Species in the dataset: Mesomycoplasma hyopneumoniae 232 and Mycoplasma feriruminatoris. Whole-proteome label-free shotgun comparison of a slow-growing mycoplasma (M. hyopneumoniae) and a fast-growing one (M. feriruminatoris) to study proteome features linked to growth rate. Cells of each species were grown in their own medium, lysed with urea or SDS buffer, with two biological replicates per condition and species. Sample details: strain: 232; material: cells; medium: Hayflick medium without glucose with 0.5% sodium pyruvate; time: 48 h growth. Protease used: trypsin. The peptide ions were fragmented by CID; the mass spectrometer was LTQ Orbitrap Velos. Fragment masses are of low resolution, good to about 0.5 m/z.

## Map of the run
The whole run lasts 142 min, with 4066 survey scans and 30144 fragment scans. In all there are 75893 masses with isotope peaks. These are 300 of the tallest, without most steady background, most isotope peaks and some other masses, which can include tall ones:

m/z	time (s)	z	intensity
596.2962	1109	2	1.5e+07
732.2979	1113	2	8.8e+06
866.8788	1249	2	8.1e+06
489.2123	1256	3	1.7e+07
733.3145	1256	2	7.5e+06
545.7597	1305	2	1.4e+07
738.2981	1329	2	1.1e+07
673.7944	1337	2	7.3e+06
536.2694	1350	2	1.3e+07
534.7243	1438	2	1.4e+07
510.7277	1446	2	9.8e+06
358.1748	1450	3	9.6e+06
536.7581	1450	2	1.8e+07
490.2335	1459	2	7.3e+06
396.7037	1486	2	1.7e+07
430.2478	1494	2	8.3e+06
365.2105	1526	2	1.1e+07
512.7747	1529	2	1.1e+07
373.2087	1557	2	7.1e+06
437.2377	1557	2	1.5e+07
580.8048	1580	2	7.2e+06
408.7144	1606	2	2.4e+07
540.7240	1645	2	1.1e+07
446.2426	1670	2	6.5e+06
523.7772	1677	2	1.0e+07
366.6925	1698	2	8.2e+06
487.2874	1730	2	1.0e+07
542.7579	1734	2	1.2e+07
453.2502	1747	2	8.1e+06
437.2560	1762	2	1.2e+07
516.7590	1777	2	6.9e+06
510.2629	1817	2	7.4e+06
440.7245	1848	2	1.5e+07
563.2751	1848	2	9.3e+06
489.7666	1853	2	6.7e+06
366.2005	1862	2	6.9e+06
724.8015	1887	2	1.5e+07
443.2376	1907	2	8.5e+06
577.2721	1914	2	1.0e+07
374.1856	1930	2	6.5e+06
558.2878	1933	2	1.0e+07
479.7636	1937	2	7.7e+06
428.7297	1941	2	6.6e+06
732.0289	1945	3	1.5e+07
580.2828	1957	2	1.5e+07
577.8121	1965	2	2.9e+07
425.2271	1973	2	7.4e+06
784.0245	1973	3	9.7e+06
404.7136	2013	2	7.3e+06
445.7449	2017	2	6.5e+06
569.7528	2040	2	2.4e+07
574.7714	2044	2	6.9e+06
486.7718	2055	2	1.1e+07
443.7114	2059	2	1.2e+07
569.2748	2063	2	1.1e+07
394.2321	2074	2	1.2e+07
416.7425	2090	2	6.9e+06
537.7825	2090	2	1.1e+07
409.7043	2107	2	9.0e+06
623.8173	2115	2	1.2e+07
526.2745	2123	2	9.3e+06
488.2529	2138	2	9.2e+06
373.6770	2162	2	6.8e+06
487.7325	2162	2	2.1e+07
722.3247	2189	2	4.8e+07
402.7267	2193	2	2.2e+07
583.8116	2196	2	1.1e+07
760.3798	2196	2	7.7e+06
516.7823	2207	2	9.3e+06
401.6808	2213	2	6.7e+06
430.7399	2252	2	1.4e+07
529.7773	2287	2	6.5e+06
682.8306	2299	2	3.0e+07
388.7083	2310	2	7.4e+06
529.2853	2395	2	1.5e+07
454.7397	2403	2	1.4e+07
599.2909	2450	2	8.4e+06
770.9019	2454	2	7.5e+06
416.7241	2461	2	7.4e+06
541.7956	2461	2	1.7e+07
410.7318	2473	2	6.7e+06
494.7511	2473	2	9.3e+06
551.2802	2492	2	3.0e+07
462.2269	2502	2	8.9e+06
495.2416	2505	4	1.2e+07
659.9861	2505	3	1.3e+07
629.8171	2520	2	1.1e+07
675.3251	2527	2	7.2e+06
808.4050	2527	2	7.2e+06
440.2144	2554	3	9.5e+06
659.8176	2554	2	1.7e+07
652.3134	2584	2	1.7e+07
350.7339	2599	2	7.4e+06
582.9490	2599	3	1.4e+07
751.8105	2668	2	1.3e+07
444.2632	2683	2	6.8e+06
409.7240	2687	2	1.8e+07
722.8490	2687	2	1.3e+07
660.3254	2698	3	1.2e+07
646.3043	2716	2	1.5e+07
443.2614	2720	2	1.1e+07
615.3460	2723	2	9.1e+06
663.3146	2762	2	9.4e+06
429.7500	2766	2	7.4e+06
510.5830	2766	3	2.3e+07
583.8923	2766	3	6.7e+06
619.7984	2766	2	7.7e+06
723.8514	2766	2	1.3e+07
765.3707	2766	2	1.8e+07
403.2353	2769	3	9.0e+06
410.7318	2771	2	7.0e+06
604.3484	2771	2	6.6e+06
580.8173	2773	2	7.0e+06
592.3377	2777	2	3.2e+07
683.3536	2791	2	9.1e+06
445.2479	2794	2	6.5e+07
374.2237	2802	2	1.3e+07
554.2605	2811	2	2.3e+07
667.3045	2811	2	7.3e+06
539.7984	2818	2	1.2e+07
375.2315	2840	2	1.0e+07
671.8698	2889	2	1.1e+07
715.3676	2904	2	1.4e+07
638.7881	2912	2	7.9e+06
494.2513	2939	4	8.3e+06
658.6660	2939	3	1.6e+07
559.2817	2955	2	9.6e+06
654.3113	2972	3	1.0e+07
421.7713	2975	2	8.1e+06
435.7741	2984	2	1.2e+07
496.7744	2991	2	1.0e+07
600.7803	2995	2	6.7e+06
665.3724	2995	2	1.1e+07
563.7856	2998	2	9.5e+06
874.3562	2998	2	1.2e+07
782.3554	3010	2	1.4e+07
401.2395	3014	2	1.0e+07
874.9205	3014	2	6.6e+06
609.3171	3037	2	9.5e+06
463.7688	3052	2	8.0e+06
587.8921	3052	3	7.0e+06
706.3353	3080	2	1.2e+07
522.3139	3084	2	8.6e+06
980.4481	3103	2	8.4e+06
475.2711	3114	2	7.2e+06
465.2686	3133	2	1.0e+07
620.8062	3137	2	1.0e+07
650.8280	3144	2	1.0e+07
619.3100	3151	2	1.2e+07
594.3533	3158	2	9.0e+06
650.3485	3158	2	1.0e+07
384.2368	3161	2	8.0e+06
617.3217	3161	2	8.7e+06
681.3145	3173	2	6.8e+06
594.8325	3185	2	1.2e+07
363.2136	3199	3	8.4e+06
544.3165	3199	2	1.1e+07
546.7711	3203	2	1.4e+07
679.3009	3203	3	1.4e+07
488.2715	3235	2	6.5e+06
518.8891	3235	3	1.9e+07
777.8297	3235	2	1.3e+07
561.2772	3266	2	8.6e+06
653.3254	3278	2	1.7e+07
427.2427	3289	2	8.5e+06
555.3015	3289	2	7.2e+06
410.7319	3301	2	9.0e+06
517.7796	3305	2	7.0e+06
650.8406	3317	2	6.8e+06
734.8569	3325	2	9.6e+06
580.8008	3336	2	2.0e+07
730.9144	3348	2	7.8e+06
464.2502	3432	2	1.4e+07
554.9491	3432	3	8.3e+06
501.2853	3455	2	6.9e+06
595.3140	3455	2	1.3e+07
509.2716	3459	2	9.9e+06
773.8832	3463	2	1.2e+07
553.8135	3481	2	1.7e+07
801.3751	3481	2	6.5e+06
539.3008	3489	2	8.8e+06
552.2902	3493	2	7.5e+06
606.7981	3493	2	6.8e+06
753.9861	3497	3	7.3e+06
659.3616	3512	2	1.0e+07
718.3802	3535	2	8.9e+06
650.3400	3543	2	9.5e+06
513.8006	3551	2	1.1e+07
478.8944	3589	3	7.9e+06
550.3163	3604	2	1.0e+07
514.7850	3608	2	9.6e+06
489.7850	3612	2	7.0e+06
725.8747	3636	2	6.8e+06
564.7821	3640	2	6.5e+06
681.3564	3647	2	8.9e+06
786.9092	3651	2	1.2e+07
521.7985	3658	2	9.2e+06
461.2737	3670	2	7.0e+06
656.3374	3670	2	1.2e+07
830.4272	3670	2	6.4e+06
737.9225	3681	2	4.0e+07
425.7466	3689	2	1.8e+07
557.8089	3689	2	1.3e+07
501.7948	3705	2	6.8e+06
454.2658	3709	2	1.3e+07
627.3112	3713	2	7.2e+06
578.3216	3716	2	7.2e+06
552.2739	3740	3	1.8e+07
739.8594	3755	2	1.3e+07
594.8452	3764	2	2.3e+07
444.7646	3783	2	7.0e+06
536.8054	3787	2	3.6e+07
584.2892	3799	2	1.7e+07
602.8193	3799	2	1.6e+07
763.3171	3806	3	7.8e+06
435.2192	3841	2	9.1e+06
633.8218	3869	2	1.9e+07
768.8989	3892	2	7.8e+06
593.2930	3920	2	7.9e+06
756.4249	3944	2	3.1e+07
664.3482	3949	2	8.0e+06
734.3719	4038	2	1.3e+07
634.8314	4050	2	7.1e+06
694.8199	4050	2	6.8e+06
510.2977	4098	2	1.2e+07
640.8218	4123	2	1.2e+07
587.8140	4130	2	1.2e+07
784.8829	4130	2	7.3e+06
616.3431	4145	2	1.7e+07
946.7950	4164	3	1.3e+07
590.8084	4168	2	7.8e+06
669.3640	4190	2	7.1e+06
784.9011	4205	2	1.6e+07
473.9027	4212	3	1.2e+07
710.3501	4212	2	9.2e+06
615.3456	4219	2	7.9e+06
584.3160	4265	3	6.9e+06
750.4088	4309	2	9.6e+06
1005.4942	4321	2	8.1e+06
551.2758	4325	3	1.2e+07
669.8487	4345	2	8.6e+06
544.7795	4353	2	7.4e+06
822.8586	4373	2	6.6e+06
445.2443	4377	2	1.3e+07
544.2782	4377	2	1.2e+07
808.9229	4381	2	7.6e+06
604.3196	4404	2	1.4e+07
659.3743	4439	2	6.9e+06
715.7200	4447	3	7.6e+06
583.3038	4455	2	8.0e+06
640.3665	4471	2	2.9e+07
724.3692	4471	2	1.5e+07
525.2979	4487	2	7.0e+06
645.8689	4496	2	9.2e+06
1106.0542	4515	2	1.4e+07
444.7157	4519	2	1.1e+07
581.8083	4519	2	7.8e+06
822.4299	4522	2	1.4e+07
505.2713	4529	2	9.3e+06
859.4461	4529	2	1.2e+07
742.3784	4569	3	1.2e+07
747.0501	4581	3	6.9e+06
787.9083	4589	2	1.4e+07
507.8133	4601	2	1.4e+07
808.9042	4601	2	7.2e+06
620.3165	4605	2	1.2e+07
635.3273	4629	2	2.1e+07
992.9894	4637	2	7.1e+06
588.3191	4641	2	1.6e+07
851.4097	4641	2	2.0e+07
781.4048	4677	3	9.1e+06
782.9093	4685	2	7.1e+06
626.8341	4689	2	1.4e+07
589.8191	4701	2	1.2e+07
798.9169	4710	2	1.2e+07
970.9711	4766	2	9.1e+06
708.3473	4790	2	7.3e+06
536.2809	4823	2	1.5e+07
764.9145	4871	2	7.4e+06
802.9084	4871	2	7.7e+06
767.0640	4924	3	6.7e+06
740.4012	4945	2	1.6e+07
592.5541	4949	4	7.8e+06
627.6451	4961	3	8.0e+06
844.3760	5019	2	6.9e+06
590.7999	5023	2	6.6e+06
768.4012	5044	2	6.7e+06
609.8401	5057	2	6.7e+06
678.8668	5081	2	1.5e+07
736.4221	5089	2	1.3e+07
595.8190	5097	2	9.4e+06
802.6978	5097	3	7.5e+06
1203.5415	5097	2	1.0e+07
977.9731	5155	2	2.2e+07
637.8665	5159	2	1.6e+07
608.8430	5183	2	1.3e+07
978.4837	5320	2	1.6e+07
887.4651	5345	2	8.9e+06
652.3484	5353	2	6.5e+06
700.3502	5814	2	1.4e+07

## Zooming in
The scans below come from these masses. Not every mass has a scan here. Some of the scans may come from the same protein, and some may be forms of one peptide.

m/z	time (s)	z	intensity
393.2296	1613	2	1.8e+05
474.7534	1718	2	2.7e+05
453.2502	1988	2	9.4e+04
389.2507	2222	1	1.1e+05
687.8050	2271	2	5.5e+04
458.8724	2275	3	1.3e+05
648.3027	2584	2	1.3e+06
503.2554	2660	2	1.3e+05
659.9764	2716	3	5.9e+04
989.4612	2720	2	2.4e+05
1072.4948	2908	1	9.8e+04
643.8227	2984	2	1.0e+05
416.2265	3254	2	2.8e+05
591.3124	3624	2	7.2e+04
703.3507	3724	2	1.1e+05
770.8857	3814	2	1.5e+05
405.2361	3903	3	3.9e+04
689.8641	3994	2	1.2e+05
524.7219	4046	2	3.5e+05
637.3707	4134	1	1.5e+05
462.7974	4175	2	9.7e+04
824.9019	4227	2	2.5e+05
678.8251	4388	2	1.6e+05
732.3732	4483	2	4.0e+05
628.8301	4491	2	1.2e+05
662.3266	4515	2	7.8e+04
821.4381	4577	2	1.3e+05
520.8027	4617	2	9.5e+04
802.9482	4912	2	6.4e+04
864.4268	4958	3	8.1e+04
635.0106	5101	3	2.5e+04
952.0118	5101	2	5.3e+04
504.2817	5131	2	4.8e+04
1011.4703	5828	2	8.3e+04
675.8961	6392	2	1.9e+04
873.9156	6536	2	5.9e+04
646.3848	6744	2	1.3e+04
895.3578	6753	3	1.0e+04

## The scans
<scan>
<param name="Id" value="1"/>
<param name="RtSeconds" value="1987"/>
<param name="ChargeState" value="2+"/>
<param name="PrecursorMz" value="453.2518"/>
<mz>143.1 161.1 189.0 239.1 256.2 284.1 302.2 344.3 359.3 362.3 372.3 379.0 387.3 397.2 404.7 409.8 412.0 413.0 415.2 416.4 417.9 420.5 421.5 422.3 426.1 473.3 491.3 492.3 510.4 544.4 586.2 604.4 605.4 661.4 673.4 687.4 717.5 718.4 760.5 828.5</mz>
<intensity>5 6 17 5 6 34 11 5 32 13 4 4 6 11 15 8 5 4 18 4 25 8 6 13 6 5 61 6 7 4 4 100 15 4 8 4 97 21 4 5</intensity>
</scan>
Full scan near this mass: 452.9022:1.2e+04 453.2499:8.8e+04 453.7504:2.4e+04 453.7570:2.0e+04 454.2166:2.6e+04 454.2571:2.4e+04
Candidate: STLLENTK
Assignment confidence: confident
Protein: ABC transporter ATP binding protein (mhp021, Q602C9, Mesomycoplasma hyopneumoniae)
Interpreted peaks: 161.1 a2, 189.0 b2, 284.1 b3-H2O, 302.2 b3, 344.3 y3-H2O, 359.3 y6^2, 362.3 y3, 387.3 a4, 397.2 b4-H2O, 409.8 y7^2, 415.2 b4, 473.3 y4-H2O, 491.3 y4, 492.3 y4 13C, 544.4 b5, 604.4 y5, 605.4 y5 13C, 717.5 y6, 718.4 y6 13C

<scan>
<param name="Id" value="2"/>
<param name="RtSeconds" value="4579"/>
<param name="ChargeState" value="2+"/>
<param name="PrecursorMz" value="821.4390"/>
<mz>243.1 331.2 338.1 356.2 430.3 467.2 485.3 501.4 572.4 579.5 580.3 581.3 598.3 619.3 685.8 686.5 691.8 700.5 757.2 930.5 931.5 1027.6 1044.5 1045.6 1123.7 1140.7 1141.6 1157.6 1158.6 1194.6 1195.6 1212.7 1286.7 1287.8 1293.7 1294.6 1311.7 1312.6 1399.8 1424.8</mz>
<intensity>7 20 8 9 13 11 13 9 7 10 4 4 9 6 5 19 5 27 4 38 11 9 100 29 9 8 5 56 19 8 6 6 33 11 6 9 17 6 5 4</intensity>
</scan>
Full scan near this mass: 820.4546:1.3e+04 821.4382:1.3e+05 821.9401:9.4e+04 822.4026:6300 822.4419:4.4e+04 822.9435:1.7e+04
Candidate: ELLELNDENAAVLAK
Assignment confidence: confident
Protein: Uncharacterized protein (mhp468, Q600I7, Mesomycoplasma hyopneumoniae)
Interpreted peaks: 243.1 b2, 331.2 y3, 338.1 b3-H2O, 356.2 b3, 430.3 y4, 467.2 b4-H2O, 485.3 b4, 501.4 y5, 572.4 y6, 579.5 y11^2, 598.3 b5, 686.5 y7, 700.5 y13^2, 757.2 y14^2, 930.5 y9, 931.5 y9 13C, 1027.6 y10-NH3, 1044.5 y10, 1045.6 y10 13C, 1123.7 b10-H2O, 1140.7 y11-NH3, 1157.6 y11, 1158.6 y11 13C, 1194.6 b11-H2O, 1212.7 b11, 1286.7 y12, 1287.8 y12 13C, 1293.7 b12-H2O, 1294.6 b12-NH3, 1311.7 b12, 1312.6 b12 13C, 1399.8 y13, 1424.8 b13

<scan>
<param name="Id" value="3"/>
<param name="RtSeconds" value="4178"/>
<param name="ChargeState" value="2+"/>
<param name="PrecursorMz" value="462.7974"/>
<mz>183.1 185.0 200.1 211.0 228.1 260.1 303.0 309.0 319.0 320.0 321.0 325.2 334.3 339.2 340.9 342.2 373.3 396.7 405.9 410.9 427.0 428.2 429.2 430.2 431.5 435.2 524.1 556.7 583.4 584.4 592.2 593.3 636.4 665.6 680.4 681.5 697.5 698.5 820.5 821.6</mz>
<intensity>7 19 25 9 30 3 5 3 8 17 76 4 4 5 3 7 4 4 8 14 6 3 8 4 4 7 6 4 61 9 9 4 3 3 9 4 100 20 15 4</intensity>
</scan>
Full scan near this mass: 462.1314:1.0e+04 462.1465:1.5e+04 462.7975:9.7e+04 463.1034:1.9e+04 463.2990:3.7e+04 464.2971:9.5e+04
Candidate: NLNPLLLK
Assignment confidence: confident
Protein: ABC transporter ATP binding protein (mhp021, Q602C9, Mesomycoplasma hyopneumoniae)
Interpreted peaks: 200.1 a2, 211.0 b2-NH3, 228.1 b2, 260.1 y2, 325.2 b3-NH3, 342.2 b3, 373.3 y3, 405.9 y7^2, 583.4 y5, 584.4 y5 13C, 665.6 b6, 680.4 y6-NH3, 681.5 y6-NH3 13C, 697.5 y6, 698.5 y6 13C

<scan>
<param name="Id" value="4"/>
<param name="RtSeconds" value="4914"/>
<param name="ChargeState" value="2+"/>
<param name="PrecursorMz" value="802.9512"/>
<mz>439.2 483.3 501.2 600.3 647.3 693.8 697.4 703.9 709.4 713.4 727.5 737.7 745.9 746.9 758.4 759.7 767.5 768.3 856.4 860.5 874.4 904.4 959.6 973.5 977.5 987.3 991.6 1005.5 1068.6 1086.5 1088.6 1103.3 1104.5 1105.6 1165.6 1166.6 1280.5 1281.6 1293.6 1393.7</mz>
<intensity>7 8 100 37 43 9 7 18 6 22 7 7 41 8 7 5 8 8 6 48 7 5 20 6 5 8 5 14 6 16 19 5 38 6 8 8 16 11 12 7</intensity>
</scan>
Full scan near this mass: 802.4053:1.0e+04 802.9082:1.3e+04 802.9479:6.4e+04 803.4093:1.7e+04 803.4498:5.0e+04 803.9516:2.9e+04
Candidate: LSTSQEVFLVPGSLK
Assignment confidence: confident
Protein: Uncharacterized protein (mhp468, Q600I7, Mesomycoplasma hyopneumoniae)
Interpreted peaks: 483.3 y5-H2O, 501.2 y5, 600.3 y6, 693.8 y13-H2O^2, 713.4 y7, 727.5 b7-H2O, 860.5 y8, 874.4 b8-H2O, 959.6 y9, 977.5 a9, 1005.5 b9, 1086.5 b10-H2O, 1088.6 y10, 1104.5 b10, 1105.6 b10 13C

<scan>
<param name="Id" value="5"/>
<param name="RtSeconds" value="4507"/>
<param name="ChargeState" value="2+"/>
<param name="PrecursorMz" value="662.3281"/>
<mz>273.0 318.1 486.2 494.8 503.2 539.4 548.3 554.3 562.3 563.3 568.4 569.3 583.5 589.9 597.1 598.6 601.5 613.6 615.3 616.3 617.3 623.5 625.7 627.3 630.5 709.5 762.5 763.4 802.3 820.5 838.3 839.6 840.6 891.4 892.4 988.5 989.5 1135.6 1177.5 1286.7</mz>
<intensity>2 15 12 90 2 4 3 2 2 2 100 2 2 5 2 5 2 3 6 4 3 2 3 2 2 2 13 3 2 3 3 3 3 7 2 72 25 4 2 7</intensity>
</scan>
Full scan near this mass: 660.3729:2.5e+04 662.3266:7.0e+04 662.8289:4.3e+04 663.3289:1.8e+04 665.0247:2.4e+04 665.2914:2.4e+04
Candidate: STFPEFEPIEK
Assignment confidence: confident
Protein: ABC transporter ATP binding protein (mhp021, Q602C9, Mesomycoplasma hyopneumoniae)
Interpreted peaks: 318.1 b3-H2O, 486.2 y4, 494.8 y8^2, 562.3 b5, 568.4 y9^2, 615.3 y5, 709.5 b6, 762.5 y6, 763.4 y6 13C, 820.5 b7-H2O, 838.3 b7, 891.4 y7, 892.4 y7 13C, 988.5 y8, 989.5 y8 13C, 1135.6 y9, 1177.5 b10

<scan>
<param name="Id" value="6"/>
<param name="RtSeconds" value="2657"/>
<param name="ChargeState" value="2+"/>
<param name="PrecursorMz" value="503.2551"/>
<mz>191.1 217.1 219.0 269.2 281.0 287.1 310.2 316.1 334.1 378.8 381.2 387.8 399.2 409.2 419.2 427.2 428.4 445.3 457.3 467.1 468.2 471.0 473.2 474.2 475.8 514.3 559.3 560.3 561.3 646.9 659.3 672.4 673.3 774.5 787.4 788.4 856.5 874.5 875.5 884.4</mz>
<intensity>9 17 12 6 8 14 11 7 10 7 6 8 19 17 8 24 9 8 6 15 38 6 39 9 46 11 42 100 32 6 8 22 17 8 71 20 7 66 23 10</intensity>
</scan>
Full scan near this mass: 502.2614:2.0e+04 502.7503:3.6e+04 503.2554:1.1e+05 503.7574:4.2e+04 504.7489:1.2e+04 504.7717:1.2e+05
Candidate: MSDLNNLAK
Assignment confidence: confident
Protein: Uncharacterized protein (mhp098, Q601V3, Mesomycoplasma hyopneumoniae)
Interpreted peaks: 191.1 a2, 219.0 b2, 316.1 b3-H2O, 334.1 b3, 419.2 a4, 445.3 y4, 559.3 y5, 672.4 y6, 787.4 y7, 856.5 y8-H2O, 874.5 y8, 875.5 y8 13C

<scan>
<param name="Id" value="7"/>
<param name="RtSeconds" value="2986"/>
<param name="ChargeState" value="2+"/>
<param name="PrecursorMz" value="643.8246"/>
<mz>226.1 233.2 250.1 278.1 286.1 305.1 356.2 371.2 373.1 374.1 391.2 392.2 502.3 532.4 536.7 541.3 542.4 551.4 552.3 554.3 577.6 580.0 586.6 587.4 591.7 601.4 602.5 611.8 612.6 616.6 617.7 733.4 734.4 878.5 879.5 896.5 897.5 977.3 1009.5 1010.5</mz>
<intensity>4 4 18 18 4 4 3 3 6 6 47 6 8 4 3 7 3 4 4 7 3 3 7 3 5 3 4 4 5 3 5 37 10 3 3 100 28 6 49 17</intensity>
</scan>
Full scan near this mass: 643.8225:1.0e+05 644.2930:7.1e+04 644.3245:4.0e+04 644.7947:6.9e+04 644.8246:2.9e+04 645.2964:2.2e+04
Candidate: NYIYSNNLASK
Assignment confidence: confident
Protein: Uncharacterized protein (mhp468, Q600I7, Mesomycoplasma hyopneumoniae)
Interpreted peaks: 250.1 a2, 278.1 b2, 305.1 y3, 373.1 b3-H2O, 391.2 b3, 392.2 b3 13C, 532.4 y5, 554.3 b4, 733.4 y7, 734.4 y7 13C, 878.5 y8-H2O, 896.5 y8, 897.5 y8 13C, 1009.5 y9, 1010.5 y9 13C

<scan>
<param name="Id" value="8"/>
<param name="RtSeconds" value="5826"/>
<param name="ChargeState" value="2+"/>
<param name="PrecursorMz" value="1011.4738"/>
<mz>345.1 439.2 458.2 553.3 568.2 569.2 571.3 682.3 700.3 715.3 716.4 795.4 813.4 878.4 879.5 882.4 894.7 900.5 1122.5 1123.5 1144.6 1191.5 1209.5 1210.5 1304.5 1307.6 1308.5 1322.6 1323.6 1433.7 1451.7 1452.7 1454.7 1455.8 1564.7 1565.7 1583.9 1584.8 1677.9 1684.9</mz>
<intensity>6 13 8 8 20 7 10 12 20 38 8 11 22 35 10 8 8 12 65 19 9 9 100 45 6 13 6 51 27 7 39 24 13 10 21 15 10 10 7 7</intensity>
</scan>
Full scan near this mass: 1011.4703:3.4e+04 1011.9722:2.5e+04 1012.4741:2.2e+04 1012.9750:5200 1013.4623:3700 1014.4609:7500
Candidate: SEQILELSDEYFETYR
Assignment confidence: confident
Protein: Uncharacterized protein (mhp098, Q601V3, Mesomycoplasma hyopneumoniae)
Interpreted peaks: 345.1 b3, 439.2 y3, 458.2 b4, 553.3 b5-H2O, 568.2 y4, 569.2 y4 13C, 571.3 b5, 682.3 b6-H2O, 700.3 b6, 715.3 y5, 716.4 y5 13C, 795.4 b7-H2O, 813.4 b7, 878.4 y6, 879.5 y6 13C, 882.4 b8-H2O, 900.5 b8, 1122.5 y8, 1123.5 y8 13C, 1144.6 b10, 1191.5 y9-H2O, 1209.5 y9, 1210.5 y9 13C, 1304.5 y10-H2O, 1307.6 b11, 1308.5 b11 13C, 1322.6 y10, 1323.6 y10 13C, 1433.7 y11-H2O, 1451.7 y11, 1452.7 y11 13C, 1454.7 b12, 1455.8 b12 13C, 1564.7 y12, 1677.9 y13, 1684.9 b14

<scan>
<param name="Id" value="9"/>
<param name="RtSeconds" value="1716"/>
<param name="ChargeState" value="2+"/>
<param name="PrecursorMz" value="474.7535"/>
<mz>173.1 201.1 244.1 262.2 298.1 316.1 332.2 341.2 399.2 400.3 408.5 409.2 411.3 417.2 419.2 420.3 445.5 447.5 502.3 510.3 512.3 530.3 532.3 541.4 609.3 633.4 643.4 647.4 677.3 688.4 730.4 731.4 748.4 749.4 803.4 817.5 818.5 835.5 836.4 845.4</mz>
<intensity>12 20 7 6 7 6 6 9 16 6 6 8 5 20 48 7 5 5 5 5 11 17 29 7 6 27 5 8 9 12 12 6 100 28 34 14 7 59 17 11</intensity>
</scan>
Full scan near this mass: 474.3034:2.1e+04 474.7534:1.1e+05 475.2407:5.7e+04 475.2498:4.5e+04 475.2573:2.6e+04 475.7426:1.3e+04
Candidate: ISDTISANK
Assignment confidence: confident
Protein: Uncharacterized protein (mhp468, Q600I7, Mesomycoplasma hyopneumoniae)
Interpreted peaks: 173.1 a2, 201.1 b2, 244.1 y2-NH3, 298.1 b3-H2O, 316.1 b3, 332.2 y3, 399.2 b4-H2O, 400.3 b4-H2O 13C, 409.2 y8-H2O^2, 417.2 b4, 419.2 y4, 420.3 y4 13C, 502.3 a5, 512.3 b5-H2O, 530.3 b5, 532.3 y5, 633.4 y6, 688.4 b7, 730.4 y7-H2O, 748.4 y7, 749.4 y7 13C, 817.5 y8-H2O, 835.5 y8, 836.4 y8 13C

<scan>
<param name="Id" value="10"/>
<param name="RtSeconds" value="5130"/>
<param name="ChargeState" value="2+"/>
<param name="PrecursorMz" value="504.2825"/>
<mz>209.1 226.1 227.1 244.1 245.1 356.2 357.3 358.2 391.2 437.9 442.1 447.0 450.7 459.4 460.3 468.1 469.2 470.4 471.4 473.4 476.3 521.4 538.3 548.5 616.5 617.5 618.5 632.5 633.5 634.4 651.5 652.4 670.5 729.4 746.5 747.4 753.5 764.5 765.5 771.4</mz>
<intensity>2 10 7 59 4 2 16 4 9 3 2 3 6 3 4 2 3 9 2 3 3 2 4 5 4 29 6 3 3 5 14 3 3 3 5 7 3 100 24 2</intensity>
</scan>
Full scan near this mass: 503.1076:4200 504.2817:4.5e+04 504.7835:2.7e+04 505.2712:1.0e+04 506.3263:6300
Candidate: DQFFLIPK
Assignment confidence: confident
Protein: Uncharacterized protein (mhp468, Q600I7, Mesomycoplasma hyopneumoniae)
Interpreted peaks: 226.1 b2-H2O, 244.1 b2 or y2, 357.3 y3, 358.2 y3 13C, 391.2 b3, 470.4 y4, 471.4 y4 13C, 538.3 b4, 617.5 y5, 618.5 y5 13C, 651.5 b5, 652.4 b5 13C, 764.5 y6, 765.5 y6 13C

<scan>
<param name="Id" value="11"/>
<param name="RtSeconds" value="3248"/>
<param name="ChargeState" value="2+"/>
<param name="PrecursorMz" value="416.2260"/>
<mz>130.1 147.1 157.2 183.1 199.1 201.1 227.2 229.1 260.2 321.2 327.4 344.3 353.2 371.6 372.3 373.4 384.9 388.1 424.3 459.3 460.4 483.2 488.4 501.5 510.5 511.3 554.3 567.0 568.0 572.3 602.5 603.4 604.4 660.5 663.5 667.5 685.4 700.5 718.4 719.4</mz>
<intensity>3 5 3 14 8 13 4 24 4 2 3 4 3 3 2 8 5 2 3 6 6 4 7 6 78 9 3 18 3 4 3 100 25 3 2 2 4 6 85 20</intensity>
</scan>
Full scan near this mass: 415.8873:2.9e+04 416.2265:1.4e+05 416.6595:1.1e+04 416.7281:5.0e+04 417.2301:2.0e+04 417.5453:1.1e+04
Candidate: LDDDLLK
Assignment confidence: confident
Protein: Transcription termination/antitermination protein NusA (nusA, Q5ZZV4, Mesomycoplasma hyopneumoniae)
Interpreted peaks: 147.1 y1, 201.1 a2, 229.1 b2, 260.2 y2, 344.3 b3, 373.4 y3, 459.3 b4, 488.4 y4, 554.3 b5-H2O, 572.3 b5, 603.4 y5, 604.4 y5 13C, 667.5 b6-H2O, 685.4 b6, 700.5 y6-H2O, 718.4 y6, 719.4 y6 13C

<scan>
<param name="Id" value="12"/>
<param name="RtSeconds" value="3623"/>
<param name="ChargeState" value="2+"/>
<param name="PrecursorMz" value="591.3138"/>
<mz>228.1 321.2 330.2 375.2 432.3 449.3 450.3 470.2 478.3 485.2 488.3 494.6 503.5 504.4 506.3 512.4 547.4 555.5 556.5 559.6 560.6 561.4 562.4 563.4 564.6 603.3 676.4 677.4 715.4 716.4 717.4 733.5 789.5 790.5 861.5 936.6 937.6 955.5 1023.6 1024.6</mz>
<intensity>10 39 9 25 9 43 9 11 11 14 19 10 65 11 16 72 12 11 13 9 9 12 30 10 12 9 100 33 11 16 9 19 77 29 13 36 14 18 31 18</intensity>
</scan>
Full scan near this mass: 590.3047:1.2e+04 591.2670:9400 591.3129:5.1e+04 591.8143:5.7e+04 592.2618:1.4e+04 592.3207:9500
Candidate: SASFLNIQSSK
Assignment confidence: confident
Protein: ABC transporter ATP binding protein (mhp021, Q602C9, Mesomycoplasma hyopneumoniae)
Interpreted peaks: 228.1 b3-H2O, 321.2 y3, 375.2 b4-H2O, 432.3 y4-NH3, 449.3 y4, 450.3 y4 13C, 478.3 a5, 488.3 b5-H2O, 503.5 y9-H2O^2, 506.3 b5, 512.4 y9^2, 562.4 y5, 563.4 y5 13C, 603.3 b6-NH3, 676.4 y6, 677.4 y6 13C, 715.4 b7-H2O, 716.4 b7-NH3, 717.4 b7-NH3 13C, 733.5 b7, 789.5 y7, 790.5 y7 13C, 861.5 b8, 936.6 y8, 937.6 y8 13C, 1023.6 y9, 1024.6 y9 13C

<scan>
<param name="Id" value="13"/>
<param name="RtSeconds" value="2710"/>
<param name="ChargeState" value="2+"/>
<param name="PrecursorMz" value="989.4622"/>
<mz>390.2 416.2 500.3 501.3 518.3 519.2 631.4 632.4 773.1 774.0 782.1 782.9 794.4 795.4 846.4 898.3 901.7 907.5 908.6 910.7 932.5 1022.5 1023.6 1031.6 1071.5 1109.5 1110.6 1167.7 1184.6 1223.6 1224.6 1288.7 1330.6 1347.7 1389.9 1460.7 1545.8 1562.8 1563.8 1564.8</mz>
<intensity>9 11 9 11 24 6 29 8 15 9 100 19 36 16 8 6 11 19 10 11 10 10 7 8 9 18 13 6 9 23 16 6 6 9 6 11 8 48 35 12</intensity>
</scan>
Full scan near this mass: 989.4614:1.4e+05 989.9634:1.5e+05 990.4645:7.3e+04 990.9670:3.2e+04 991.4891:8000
Candidate: ASQEPNQNSDLYIQNEK
Assignment confidence: confident
Protein: Transcription termination/antitermination protein NusA (nusA, Q5ZZV4, Mesomycoplasma hyopneumoniae)
Interpreted peaks: 390.2 y3, 416.2 b4, 500.3 y4-H2O, 501.3 y4-NH3, 518.3 y4, 519.2 y4 13C, 631.4 y5, 632.4 y5 13C, 773.1 y13-H2O^2, 782.1 y13^2, 794.4 y6, 795.4 y6 13C, 846.4 y14^2, 901.7 y15-H2O^2, 907.5 y7, 908.6 y7 13C, 910.7 y15^2, 1022.5 y8, 1023.6 y8 13C, 1071.5 b10, 1109.5 y9, 1110.6 y9 13C, 1167.7 b11-NH3, 1184.6 b11, 1223.6 y10, 1224.6 y10 13C, 1330.6 b12-NH3, 1347.7 b12, 1460.7 b13, 1545.8 y13-NH3, 1562.8 y13, 1563.8 y13 13C

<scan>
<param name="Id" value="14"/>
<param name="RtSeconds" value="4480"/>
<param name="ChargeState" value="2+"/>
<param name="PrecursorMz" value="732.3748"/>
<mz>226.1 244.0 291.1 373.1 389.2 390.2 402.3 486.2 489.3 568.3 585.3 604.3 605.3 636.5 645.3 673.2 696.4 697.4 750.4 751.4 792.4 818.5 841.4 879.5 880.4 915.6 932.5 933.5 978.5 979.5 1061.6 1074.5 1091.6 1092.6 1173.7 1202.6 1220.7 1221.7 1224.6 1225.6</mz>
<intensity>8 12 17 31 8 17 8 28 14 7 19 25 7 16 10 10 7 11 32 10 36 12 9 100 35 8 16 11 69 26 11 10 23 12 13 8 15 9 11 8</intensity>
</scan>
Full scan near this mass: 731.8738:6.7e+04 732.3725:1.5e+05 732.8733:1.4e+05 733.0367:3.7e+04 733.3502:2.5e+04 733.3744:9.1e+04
Candidate: NEELVENFVVGSK
Assignment confidence: confident
Protein: Uncharacterized protein (mhp098, Q601V3, Mesomycoplasma hyopneumoniae)
Interpreted peaks: 226.1 b2-H2O, 244.0 b2, 291.1 y3, 373.1 b3, 390.2 y4, 486.2 b4, 489.3 y5, 568.3 b5-NH3, 585.3 b5, 636.5 y6, 696.4 b6-H2O, 697.4 b6-NH3, 750.4 y7, 751.4 y7 13C, 879.5 y8, 880.4 y8 13C, 978.5 y9, 979.5 y9 13C, 1074.5 b9, 1091.6 y10, 1092.6 y10 13C, 1173.7 b10, 1220.7 y11, 1221.7 y11 13C

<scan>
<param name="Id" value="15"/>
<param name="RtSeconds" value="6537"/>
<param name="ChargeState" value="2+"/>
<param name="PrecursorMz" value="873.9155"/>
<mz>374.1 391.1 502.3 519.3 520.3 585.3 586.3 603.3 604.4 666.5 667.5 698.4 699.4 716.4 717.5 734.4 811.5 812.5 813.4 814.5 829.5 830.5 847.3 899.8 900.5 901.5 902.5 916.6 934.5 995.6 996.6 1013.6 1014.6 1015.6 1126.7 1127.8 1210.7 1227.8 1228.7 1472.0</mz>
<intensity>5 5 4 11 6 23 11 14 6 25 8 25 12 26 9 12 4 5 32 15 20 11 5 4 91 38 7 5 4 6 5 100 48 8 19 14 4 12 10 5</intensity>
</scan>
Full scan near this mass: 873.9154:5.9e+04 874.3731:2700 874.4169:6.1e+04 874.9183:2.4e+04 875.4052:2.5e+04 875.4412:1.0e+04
Candidate: EFDQTILSFFNEEK
Assignment confidence: confident
Protein: Uncharacterized protein (mhp098, Q601V3, Mesomycoplasma hyopneumoniae)
Interpreted peaks: 374.1 b3-H2O, 519.3 y4, 520.3 b4, 603.3 b5-H2O, 666.5 y5, 667.5 y5 13C, 716.4 b6-H2O, 734.4 b6, 813.4 y6, 814.5 y6 13C, 829.5 b7-H2O, 900.5 y7, 901.5 y7 13C, 916.6 b8-H2O, 934.5 b8, 995.6 y8-H2O, 1013.6 y8, 1014.6 y8 13C, 1126.7 y9, 1127.8 y9 13C, 1227.8 y10, 1228.7 b10, 1472.0 b12

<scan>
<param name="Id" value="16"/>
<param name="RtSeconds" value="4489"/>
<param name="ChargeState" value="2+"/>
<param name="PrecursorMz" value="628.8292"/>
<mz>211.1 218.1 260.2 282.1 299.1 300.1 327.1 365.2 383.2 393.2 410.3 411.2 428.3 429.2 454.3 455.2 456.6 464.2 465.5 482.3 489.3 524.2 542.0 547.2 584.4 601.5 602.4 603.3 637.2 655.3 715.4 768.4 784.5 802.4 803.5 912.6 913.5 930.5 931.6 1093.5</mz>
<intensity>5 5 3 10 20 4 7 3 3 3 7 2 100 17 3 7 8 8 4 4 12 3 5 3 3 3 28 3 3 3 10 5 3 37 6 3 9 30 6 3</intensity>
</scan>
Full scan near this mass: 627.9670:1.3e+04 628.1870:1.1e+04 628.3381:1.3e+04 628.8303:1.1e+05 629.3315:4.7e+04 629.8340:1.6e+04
Candidate: YYQSLINDLK
Assignment confidence: confident
Protein: Uncharacterized protein (mhp098, Q601V3, Mesomycoplasma hyopneumoniae)
Interpreted peaks: 260.2 y2, 299.1 a2, 327.1 b2, 455.2 b3, 489.3 y4, 524.2 b4-H2O, 547.2 y9^2, 584.4 y5-H2O, 602.4 y5, 603.3 y5 13C, 655.3 b5, 715.4 y6, 768.4 b6, 784.5 y7-H2O, 802.4 y7, 803.5 y7 13C, 912.6 y8-H2O, 913.5 y8-NH3, 930.5 y8, 931.6 y8 13C

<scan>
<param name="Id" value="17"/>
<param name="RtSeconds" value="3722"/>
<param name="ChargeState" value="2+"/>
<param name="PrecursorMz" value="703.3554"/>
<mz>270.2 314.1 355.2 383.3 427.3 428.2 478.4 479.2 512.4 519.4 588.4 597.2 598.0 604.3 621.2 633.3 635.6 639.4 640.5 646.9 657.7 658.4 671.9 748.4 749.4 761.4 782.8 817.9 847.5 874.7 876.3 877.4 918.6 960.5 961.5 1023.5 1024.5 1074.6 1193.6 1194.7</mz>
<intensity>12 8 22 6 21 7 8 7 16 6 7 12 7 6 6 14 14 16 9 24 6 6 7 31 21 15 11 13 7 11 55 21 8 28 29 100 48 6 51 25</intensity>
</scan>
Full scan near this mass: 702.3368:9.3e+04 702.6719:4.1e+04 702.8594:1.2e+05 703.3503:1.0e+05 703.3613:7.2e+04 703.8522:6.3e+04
Candidate: IVGIFDQNDQEK
Assignment confidence: probable
Protein: ABC transporter ATP binding protein (mhp021, Q602C9, Mesomycoplasma hyopneumoniae)
Interpreted peaks: 270.2 b3, 355.2 a4, 383.3 b4, 512.4 b5-H2O or y8^2, 519.4 y4, 588.4 y10-H2O^2, 597.2 y10^2, 633.3 y5, 646.9 y11^2, 761.4 y6, 876.3 y7, 877.4 y7 13C, 1023.5 y8, 1024.5 y8 13C, 1193.6 y10, 1194.7 y10 13C

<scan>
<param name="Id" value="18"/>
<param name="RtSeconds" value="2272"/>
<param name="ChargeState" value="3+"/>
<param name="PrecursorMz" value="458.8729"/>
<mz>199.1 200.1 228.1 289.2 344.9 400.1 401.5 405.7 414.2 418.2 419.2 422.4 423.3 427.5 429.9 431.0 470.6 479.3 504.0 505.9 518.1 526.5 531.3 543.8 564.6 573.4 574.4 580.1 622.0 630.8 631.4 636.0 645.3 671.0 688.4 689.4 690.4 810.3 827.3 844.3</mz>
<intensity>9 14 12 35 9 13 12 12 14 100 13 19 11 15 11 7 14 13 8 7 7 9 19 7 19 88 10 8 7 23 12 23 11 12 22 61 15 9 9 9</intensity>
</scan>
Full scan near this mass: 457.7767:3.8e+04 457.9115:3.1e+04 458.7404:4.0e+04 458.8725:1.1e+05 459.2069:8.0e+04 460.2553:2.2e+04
Candidate: NDSHFENLENR
Assignment confidence: confident
Protein: Uncharacterized protein (mhp468, Q600I7, Mesomycoplasma hyopneumoniae)
Interpreted peaks: 289.2 y2, 418.2 y3, 419.2 y3 13C, 479.3 b8^2, 531.3 y4, 543.8 b9^2, 573.4 y9^2, 622.0 y10-H2O^2, 630.8 y10^2, 645.3 y5, 844.3 b7

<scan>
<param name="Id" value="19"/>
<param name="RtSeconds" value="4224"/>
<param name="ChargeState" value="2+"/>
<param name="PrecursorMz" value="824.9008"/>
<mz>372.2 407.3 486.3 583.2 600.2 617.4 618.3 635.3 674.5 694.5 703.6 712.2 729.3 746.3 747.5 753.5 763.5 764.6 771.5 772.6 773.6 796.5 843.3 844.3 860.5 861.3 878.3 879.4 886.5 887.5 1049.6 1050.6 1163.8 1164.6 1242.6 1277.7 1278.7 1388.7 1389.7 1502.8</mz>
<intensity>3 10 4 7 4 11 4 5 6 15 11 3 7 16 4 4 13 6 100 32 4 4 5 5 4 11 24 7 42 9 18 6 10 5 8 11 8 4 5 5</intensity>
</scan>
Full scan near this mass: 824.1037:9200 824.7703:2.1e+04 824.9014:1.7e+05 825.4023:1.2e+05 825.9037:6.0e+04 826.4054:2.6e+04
Candidate: NEQNNYDPGPIFIK
Assignment confidence: confident
Protein: Uncharacterized protein (mhp468, Q600I7, Mesomycoplasma hyopneumoniae)
Interpreted peaks: 372.2 b3, 407.3 y3, 486.3 b4, 583.2 b5-NH3, 600.2 b5, 617.4 y5, 618.3 y5 13C, 674.5 y6, 694.5 y12-H2O^2, 703.6 y12^2, 746.3 b6-NH3, 747.5 b6-NH3 13C, 753.5 y7-H2O, 763.5 b6, 764.6 b6 13C, 771.5 y7, 772.6 y7 13C, 860.5 b7-H2O, 861.3 b7-NH3, 878.3 b7, 879.4 b7 13C, 886.5 y8, 887.5 y8 13C, 1049.6 y9, 1050.6 y9 13C, 1163.8 y10, 1164.6 y10 13C, 1242.6 b11, 1277.7 y11, 1278.7 y11 13C, 1388.7 y12-NH3, 1389.7 b12, 1502.8 b13

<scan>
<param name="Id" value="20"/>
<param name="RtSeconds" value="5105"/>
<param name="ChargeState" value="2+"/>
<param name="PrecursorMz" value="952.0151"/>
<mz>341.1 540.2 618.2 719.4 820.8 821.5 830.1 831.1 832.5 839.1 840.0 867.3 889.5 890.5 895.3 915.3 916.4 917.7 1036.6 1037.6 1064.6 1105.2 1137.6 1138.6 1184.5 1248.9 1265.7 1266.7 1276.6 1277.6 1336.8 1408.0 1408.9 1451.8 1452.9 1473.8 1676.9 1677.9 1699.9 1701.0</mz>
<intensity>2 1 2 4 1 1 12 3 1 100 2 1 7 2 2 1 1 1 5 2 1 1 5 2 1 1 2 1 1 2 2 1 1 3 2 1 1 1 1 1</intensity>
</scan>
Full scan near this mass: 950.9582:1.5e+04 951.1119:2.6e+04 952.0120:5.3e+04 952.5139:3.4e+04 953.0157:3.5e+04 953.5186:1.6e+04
Candidate: ILPQDAQTFGLTSDLVGK
Assignment confidence: confident
Protein: Uncharacterized protein (mhp468, Q600I7, Mesomycoplasma hyopneumoniae)
Interpreted peaks: 719.4 y7, 830.1 y16-H2O^2, 832.5 y8, 839.1 y16^2, 889.5 y9, 890.5 y9 13C, 895.3 y17^2, 1036.6 y10, 1037.6 y10 13C, 1137.6 y11, 1138.6 y11 13C, 1265.7 y12, 1266.7 y12 13C, 1336.8 y13, 1451.8 y14, 1452.9 y14 13C, 1699.9 b16, 1701.0 b16 13C

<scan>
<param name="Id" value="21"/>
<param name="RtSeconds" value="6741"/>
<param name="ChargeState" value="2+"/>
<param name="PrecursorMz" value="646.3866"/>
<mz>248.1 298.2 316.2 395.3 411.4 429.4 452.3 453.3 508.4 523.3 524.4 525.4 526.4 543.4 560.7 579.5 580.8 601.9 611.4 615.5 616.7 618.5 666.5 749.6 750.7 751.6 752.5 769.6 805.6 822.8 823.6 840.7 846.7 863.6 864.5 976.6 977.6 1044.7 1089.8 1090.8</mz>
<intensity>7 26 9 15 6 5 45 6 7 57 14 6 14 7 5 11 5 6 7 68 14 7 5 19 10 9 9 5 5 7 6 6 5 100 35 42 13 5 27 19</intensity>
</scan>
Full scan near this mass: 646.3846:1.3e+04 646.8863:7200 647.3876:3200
Candidate: TTLINLIAGFTK
Assignment confidence: confident
Protein: ABC transporter ATP binding protein (mhp021, Q602C9, Mesomycoplasma hyopneumoniae)
Interpreted peaks: 248.1 y2, 298.2 b3-H2O, 316.2 b3, 395.3 y3, 411.4 b4-H2O, 429.4 b4, 452.3 y4, 453.3 y4 13C, 523.3 y5, 524.4 y5 13C, 526.4 b5-NH3, 543.4 b5, 618.5 y6-H2O, 749.6 y7, 750.7 y7 13C, 769.6 b7, 840.7 b8, 863.6 y8, 864.5 y8 13C, 976.6 y9, 977.6 y9 13C, 1044.7 b10, 1089.8 y10, 1090.8 y10 13C

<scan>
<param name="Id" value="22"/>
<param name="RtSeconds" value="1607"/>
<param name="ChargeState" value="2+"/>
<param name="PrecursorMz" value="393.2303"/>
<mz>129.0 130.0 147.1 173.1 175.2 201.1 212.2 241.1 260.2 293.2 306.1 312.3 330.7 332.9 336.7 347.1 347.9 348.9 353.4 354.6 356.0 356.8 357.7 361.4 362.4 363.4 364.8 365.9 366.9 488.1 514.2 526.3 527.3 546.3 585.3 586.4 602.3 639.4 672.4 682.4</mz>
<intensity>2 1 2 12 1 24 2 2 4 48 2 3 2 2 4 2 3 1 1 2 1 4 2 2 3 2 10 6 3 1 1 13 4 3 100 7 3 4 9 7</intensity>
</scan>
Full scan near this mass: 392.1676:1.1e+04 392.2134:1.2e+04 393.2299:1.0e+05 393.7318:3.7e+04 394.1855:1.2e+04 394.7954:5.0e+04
Candidate: ISPNNIK
Assignment confidence: probable
Protein: Uncharacterized protein (mhp098, Q601V3, Mesomycoplasma hyopneumoniae)
Interpreted peaks: 147.1 y1, 173.1 a2, 201.1 b2, 260.2 y2, 293.2 y5^2, 336.7 y6^2, 526.3 b5, 527.3 b5 13C, 585.3 y5, 586.4 y5 13C, 639.4 b6, 672.4 y6

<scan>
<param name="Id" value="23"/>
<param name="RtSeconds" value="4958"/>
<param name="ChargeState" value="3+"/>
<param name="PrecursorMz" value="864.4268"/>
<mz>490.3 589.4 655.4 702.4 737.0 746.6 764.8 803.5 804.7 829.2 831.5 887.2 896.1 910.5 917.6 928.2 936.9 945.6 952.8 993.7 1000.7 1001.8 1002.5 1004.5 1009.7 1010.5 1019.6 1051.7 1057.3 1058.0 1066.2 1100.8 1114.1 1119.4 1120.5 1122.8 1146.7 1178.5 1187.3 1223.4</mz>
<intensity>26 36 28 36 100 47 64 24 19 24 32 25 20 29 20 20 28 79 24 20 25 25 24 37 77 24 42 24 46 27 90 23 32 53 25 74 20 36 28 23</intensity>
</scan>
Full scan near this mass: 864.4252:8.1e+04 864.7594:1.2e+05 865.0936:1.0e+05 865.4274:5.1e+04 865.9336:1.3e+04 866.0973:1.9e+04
Candidate: FAEILNLEHQNYDSNTIVDVEK
Assignment confidence: confident
Protein: Uncharacterized protein (mhp468, Q600I7, Mesomycoplasma hyopneumoniae)
Interpreted peaks: 490.3 y4, 589.4 y5, 655.4 b11^2, 702.4 y6, 737.0 b12^2, 803.5 y7, 831.5 y14^2, 896.1 y15^2, 917.6 y8, 945.6 b16^2, 952.8 y16^2, 1000.7 y17-H2O^2, 1004.5 y9, 1009.7 y17^2, 1051.7 b18^2, 1066.2 y18^2, 1119.4 y10, 1120.5 y10 13C, 1122.8 y19^2, 1187.3 y20^2, 1223.4 b21^2

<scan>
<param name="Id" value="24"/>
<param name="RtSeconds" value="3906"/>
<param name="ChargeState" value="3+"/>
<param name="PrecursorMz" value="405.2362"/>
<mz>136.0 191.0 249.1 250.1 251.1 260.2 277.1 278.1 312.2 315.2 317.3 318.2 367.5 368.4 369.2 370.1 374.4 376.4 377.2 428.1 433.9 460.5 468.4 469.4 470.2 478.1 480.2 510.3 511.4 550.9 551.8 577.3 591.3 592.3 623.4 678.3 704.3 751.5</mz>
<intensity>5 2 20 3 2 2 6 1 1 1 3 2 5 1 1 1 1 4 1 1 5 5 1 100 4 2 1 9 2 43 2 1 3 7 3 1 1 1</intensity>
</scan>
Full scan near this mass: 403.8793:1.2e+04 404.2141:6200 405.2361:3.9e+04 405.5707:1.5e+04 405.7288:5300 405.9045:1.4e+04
Candidate: LYADQIIHIK
Assignment confidence: confident
Protein: ABC transporter ATP binding protein (mhp021, Q602C9, Mesomycoplasma hyopneumoniae)
Interpreted peaks: 136.0 imm Y, 249.1 a2, 277.1 b2, 376.4 y6^2, 433.9 y7^2, 469.4 y8^2, 510.3 y4, 511.4 y4 13C, 550.9 y9^2, 591.3 b5, 623.4 y5, 704.3 b6, 751.5 y6

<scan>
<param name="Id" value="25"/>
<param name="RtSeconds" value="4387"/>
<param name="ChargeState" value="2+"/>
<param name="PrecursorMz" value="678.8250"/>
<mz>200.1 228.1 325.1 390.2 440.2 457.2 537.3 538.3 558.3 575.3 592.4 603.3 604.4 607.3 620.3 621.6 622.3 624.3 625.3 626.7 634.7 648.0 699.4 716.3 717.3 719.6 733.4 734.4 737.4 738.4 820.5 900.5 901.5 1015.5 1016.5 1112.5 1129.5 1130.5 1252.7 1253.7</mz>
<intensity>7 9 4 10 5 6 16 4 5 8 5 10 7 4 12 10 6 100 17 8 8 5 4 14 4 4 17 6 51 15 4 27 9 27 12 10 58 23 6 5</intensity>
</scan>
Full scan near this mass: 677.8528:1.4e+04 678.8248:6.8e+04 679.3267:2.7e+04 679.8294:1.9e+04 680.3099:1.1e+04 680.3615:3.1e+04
Candidate: NLNDYISFNEK
Assignment confidence: confident
Protein: ABC transporter ATP binding protein (mhp021, Q602C9, Mesomycoplasma hyopneumoniae)
Interpreted peaks: 200.1 a2, 228.1 b2, 325.1 b3-NH3, 390.2 y3, 440.2 b4-NH3, 457.2 b4, 537.3 y4, 538.3 y4 13C, 603.3 b5-NH3, 607.3 y5-NH3, 620.3 b5, 624.3 y5, 625.3 y5 13C, 716.3 b6-NH3, 717.3 b6-NH3 13C, 733.4 b6, 734.4 b6 13C, 737.4 y6, 738.4 y6 13C, 820.5 b7, 900.5 y7, 901.5 y7 13C, 1015.5 y8, 1016.5 y8 13C, 1112.5 y9-NH3, 1129.5 y9, 1130.5 y9 13C

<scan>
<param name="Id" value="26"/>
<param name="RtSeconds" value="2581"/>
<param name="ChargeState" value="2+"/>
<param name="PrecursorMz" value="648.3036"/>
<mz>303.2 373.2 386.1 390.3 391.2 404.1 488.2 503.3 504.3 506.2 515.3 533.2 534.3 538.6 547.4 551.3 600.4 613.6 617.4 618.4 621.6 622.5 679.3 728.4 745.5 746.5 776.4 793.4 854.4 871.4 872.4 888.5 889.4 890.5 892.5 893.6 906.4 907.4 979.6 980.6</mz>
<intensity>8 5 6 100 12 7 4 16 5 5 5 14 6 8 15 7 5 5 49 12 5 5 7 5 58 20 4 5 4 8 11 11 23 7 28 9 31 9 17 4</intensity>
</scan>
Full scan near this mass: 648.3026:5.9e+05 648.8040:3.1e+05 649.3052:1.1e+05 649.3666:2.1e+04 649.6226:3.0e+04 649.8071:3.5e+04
Candidate: DSNSFQNISQR
Assignment confidence: confident
Protein: Transcription termination/antitermination protein NusA (nusA, Q5ZZV4, Mesomycoplasma hyopneumoniae)
Interpreted peaks: 303.2 y2, 386.1 b4-H2O, 390.3 y3, 391.2 y3 13C, 404.1 b4, 503.3 y4, 504.3 y4 13C, 533.2 b5-H2O, 538.6 y9-H2O^2, 547.4 y9^2, 551.3 b5, 600.4 y5-NH3, 617.4 y5, 618.4 y5 13C, 679.3 b6, 728.4 y6-NH3, 745.5 y6, 746.5 y6 13C, 776.4 b7-NH3, 793.4 b7, 888.5 b8-H2O, 889.4 b8-NH3, 890.5 b8-NH3 13C, 892.5 y7, 893.6 y7 13C, 906.4 b8, 907.4 b8 13C, 979.6 y8, 980.6 y8 13C

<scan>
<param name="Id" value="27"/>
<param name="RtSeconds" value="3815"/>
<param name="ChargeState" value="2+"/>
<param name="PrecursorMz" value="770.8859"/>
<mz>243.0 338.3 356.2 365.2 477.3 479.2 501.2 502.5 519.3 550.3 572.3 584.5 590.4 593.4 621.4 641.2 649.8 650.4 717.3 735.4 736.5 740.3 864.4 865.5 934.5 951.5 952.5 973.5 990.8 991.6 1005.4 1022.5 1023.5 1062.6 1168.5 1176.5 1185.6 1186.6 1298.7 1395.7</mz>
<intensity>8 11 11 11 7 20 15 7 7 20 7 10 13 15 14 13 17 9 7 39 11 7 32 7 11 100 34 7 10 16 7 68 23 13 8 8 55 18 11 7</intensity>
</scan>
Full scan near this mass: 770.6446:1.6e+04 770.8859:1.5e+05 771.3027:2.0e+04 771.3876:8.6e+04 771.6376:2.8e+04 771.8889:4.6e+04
Candidate: EIIYASENAANFAK
Assignment confidence: confident
Protein: Uncharacterized protein (mhp468, Q600I7, Mesomycoplasma hyopneumoniae)
Interpreted peaks: 243.0 b2, 338.3 b3-H2O, 356.2 b3, 365.2 y3, 479.2 y4, 501.2 b4-H2O, 519.3 b4, 550.3 y5, 572.3 b5-H2O, 584.5 y11-H2O^2, 590.4 b5, 593.4 y11^2, 621.4 y6, 649.8 y12^2, 717.3 y7-H2O, 735.4 y7, 736.5 y7 13C, 864.4 y8, 865.5 y8 13C, 934.5 y9-NH3, 951.5 y9, 952.5 y9 13C, 973.5 b9-H2O, 991.6 b9, 1005.4 y10-NH3, 1022.5 y10, 1023.5 y10 13C, 1062.6 b10, 1168.5 y11-NH3, 1176.5 b11, 1185.6 y11, 1186.6 y11 13C, 1298.7 y12

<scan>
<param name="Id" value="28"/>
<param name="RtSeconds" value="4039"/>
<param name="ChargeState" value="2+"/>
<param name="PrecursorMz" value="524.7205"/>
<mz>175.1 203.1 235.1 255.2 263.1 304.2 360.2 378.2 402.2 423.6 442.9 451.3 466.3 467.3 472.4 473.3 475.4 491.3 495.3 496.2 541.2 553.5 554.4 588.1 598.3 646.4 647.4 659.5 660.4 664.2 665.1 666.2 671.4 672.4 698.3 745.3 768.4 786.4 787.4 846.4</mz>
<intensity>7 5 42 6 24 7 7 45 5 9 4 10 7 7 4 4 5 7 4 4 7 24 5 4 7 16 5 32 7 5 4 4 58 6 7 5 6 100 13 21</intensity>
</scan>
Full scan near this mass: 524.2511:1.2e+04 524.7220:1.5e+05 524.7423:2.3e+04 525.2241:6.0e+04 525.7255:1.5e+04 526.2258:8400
Candidate: DFDYGFER
Assignment confidence: confident
Protein: Transcription termination/antitermination protein NusA (nusA, Q5ZZV4, Mesomycoplasma hyopneumoniae)
Interpreted peaks: 175.1 y1, 235.1 a2, 263.1 b2, 304.2 y2, 360.2 b3-H2O, 378.2 b3, 451.3 y3, 491.3 y4-NH3, 541.2 b4, 598.3 b5, 671.4 y5, 672.4 y5 13C, 745.3 b6, 768.4 y6-H2O, 786.4 y6, 787.4 y6 13C, 846.4 a7

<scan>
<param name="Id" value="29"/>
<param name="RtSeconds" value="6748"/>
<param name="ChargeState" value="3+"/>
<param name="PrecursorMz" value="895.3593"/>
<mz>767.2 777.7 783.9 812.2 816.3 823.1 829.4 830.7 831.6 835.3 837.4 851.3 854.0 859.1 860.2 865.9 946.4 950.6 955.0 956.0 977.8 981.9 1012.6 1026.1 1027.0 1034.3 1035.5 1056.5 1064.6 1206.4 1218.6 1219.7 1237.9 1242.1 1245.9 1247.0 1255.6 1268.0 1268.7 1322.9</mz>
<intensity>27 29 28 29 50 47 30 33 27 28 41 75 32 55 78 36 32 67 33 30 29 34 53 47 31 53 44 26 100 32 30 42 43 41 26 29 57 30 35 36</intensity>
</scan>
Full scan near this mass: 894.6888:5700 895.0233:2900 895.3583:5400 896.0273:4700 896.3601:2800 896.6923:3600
Candidate: unknown

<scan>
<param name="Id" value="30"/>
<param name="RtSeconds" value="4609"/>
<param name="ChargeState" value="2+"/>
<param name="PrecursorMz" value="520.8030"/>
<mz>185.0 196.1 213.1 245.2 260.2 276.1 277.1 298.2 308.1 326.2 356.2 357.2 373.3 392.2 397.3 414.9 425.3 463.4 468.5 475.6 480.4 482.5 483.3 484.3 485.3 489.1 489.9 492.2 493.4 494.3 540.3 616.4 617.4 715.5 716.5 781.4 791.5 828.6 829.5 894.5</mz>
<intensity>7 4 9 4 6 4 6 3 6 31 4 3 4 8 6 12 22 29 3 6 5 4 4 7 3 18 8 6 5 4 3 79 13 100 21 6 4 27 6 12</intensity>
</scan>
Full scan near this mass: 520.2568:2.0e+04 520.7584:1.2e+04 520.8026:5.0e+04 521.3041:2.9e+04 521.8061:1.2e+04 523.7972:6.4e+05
Candidate: DPIVDQILK
Assignment confidence: confident
Protein: Uncharacterized protein (mhp098, Q601V3, Mesomycoplasma hyopneumoniae)
Interpreted peaks: 185.0 a2, 196.1 b2-NH3, 213.1 b2, 260.2 y2, 298.2 a3, 308.1 b3-H2O, 326.2 b3, 356.2 y3-NH3, 373.3 y3, 397.3 a4, 414.9 y7^2, 425.3 b4, 463.4 y8^2, 484.3 y4-NH3, 540.3 b5, 616.4 y5, 617.4 y5 13C, 715.5 y6, 716.5 y6 13C, 781.4 b7, 828.6 y7, 829.5 y7 13C, 894.5 b8

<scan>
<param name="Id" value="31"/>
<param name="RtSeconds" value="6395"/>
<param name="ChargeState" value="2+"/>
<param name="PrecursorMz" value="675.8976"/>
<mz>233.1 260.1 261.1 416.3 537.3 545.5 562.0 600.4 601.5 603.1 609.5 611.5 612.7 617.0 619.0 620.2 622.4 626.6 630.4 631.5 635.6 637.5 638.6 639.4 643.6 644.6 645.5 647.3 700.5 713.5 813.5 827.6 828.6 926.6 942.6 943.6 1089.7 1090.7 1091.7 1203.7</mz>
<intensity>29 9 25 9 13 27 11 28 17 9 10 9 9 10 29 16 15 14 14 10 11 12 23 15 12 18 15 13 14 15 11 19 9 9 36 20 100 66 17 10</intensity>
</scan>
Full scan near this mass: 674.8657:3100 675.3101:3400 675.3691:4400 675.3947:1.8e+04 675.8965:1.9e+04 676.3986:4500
Candidate: IFFDNLNLLIK with an M+1 precursor
Assignment confidence: confident
Protein: Uncharacterized protein (mhp098, Q601V3, Mesomycoplasma hyopneumoniae)
Interpreted peaks: 233.1 a2, 260.1 y2, 261.1 b2, 545.5 y9^2, 600.4 y5, 619.0 y10^2, 637.5 b5, 713.5 y6, 827.6 y7, 828.6 y7 13C, 942.6 y8, 943.6 y8 13C, 1089.7 y9, 1203.7 b10

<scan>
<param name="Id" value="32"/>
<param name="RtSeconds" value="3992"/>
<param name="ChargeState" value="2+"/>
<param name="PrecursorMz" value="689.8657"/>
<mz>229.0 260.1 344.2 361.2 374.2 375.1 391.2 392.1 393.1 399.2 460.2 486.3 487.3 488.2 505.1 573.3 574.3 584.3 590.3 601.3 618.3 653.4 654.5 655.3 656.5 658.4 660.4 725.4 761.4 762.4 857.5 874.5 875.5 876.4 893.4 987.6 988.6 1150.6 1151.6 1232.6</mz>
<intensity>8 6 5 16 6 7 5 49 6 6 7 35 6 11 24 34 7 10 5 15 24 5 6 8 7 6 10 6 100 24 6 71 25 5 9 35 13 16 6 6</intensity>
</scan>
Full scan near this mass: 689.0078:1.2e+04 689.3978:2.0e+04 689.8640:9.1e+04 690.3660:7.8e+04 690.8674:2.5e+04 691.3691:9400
Candidate: NNYLLSTSPELK
Assignment confidence: confident
Protein: Uncharacterized protein (mhp468, Q600I7, Mesomycoplasma hyopneumoniae)
Interpreted peaks: 229.0 b2, 260.1 y2, 374.2 b3-H2O, 375.1 b3-NH3, 392.1 b3, 393.1 b3 13C, 486.3 y4, 488.2 b4-NH3, 505.1 b4, 573.3 y5, 574.3 y5 13C, 590.3 a5, 601.3 b5-NH3, 618.3 b5, 761.4 y7, 762.4 y7 13C, 857.5 y8-NH3, 874.5 y8, 875.5 y8 13C, 893.4 b8, 987.6 y9, 988.6 y9 13C, 1150.6 y10, 1151.6 y10 13C, 1232.6 b11

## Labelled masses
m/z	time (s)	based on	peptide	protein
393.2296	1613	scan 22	ISPNNIK	mhp098
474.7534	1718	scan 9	ISDTISANK	mhp468
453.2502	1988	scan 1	STLLENTK	mhp021
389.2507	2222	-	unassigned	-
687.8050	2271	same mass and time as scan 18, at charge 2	NDSHFENLENR	mhp468
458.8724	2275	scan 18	NDSHFENLENR	mhp468
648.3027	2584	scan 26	DSNSFQNISQR	nusA
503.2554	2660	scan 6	MSDLNNLAK	mhp098
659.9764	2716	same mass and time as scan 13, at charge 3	ASQEPNQNSDLYIQNEK	nusA
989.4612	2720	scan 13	ASQEPNQNSDLYIQNEK	nusA
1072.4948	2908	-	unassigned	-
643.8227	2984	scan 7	NYIYSNNLASK	mhp468
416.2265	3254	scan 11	LDDDLLK	nusA
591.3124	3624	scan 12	SASFLNIQSSK	mhp021
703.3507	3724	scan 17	IVGIFDQNDQEK	mhp021
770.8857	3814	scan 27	EIIYASENAANFAK	mhp468
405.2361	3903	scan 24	LYADQIIHIK	mhp021
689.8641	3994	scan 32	NNYLLSTSPELK	mhp468
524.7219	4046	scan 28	DFDYGFER	nusA
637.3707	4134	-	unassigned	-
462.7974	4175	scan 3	NLNPLLLK	mhp021
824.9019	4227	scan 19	NEQNNYDPGPIFIK	mhp468
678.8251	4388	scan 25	NLNDYISFNEK	mhp021
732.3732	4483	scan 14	NEELVENFVVGSK	mhp098
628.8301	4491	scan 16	YYQSLINDLK	mhp098
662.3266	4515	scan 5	STFPEFEPIEK	mhp021
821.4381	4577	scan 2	ELLELNDENAAVLAK	mhp468
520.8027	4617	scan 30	DPIVDQILK	mhp098
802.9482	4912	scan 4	LSTSQEVFLVPGSLK	mhp468
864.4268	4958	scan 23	FAEILNLEHQNYDSNTIVDVEK	mhp468
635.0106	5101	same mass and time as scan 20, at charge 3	ILPQDAQTFGLTSDLVGK	mhp468
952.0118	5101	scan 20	ILPQDAQTFGLTSDLVGK	mhp468
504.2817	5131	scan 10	DQFFLIPK	mhp468
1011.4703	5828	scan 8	SEQILELSDEYFETYR	mhp098
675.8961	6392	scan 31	IFFDNLNLLIK with an M+1 precursor	mhp098
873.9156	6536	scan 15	EFDQTILSFFNEEK	mhp098
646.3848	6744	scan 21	TTLINLIAGFTK	mhp021
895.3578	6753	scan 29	unassigned	-

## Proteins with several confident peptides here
- Scans 1, 3, 5, 12, 17, 21, 24 and 25: 8 peptides of ABC transporter ATP binding protein (mhp021, Q602C9, Mesomycoplasma hyopneumoniae). These scans cover residues 41-52, 110-120, 191-200, 441-448, 503-513, 536-547, 579-586 and 603-613 of its 758 residues.
- Scans 2, 4, 7, 9, 10, 18, 19, 20, 23, 27 and 32: 11 peptides of Uncharacterized protein (mhp468, Q600I7, Mesomycoplasma hyopneumoniae). These scans cover residues 206-227, 235-242, 308-318, 320-331, 335-392, 431-454 and 495-508 of its 593 residues.
- Scans 6, 8, 14, 15, 16, 22, 30 and 31: 8 peptides of Uncharacterized protein (mhp098, Q601V3, Mesomycoplasma hyopneumoniae). These scans cover residues 64-76, 79-87, 96-104, 112-122, 148-161, 167-176 and 182-204 of its 215 residues.
- Scans 11, 13, 26 and 28: 4 peptides of Transcription termination/antitermination protein NusA (nusA, Q5ZZV4, Mesomycoplasma hyopneumoniae). These scans cover residues 497-504, 507-517, 571-587 and 594-600 of its 614 residues.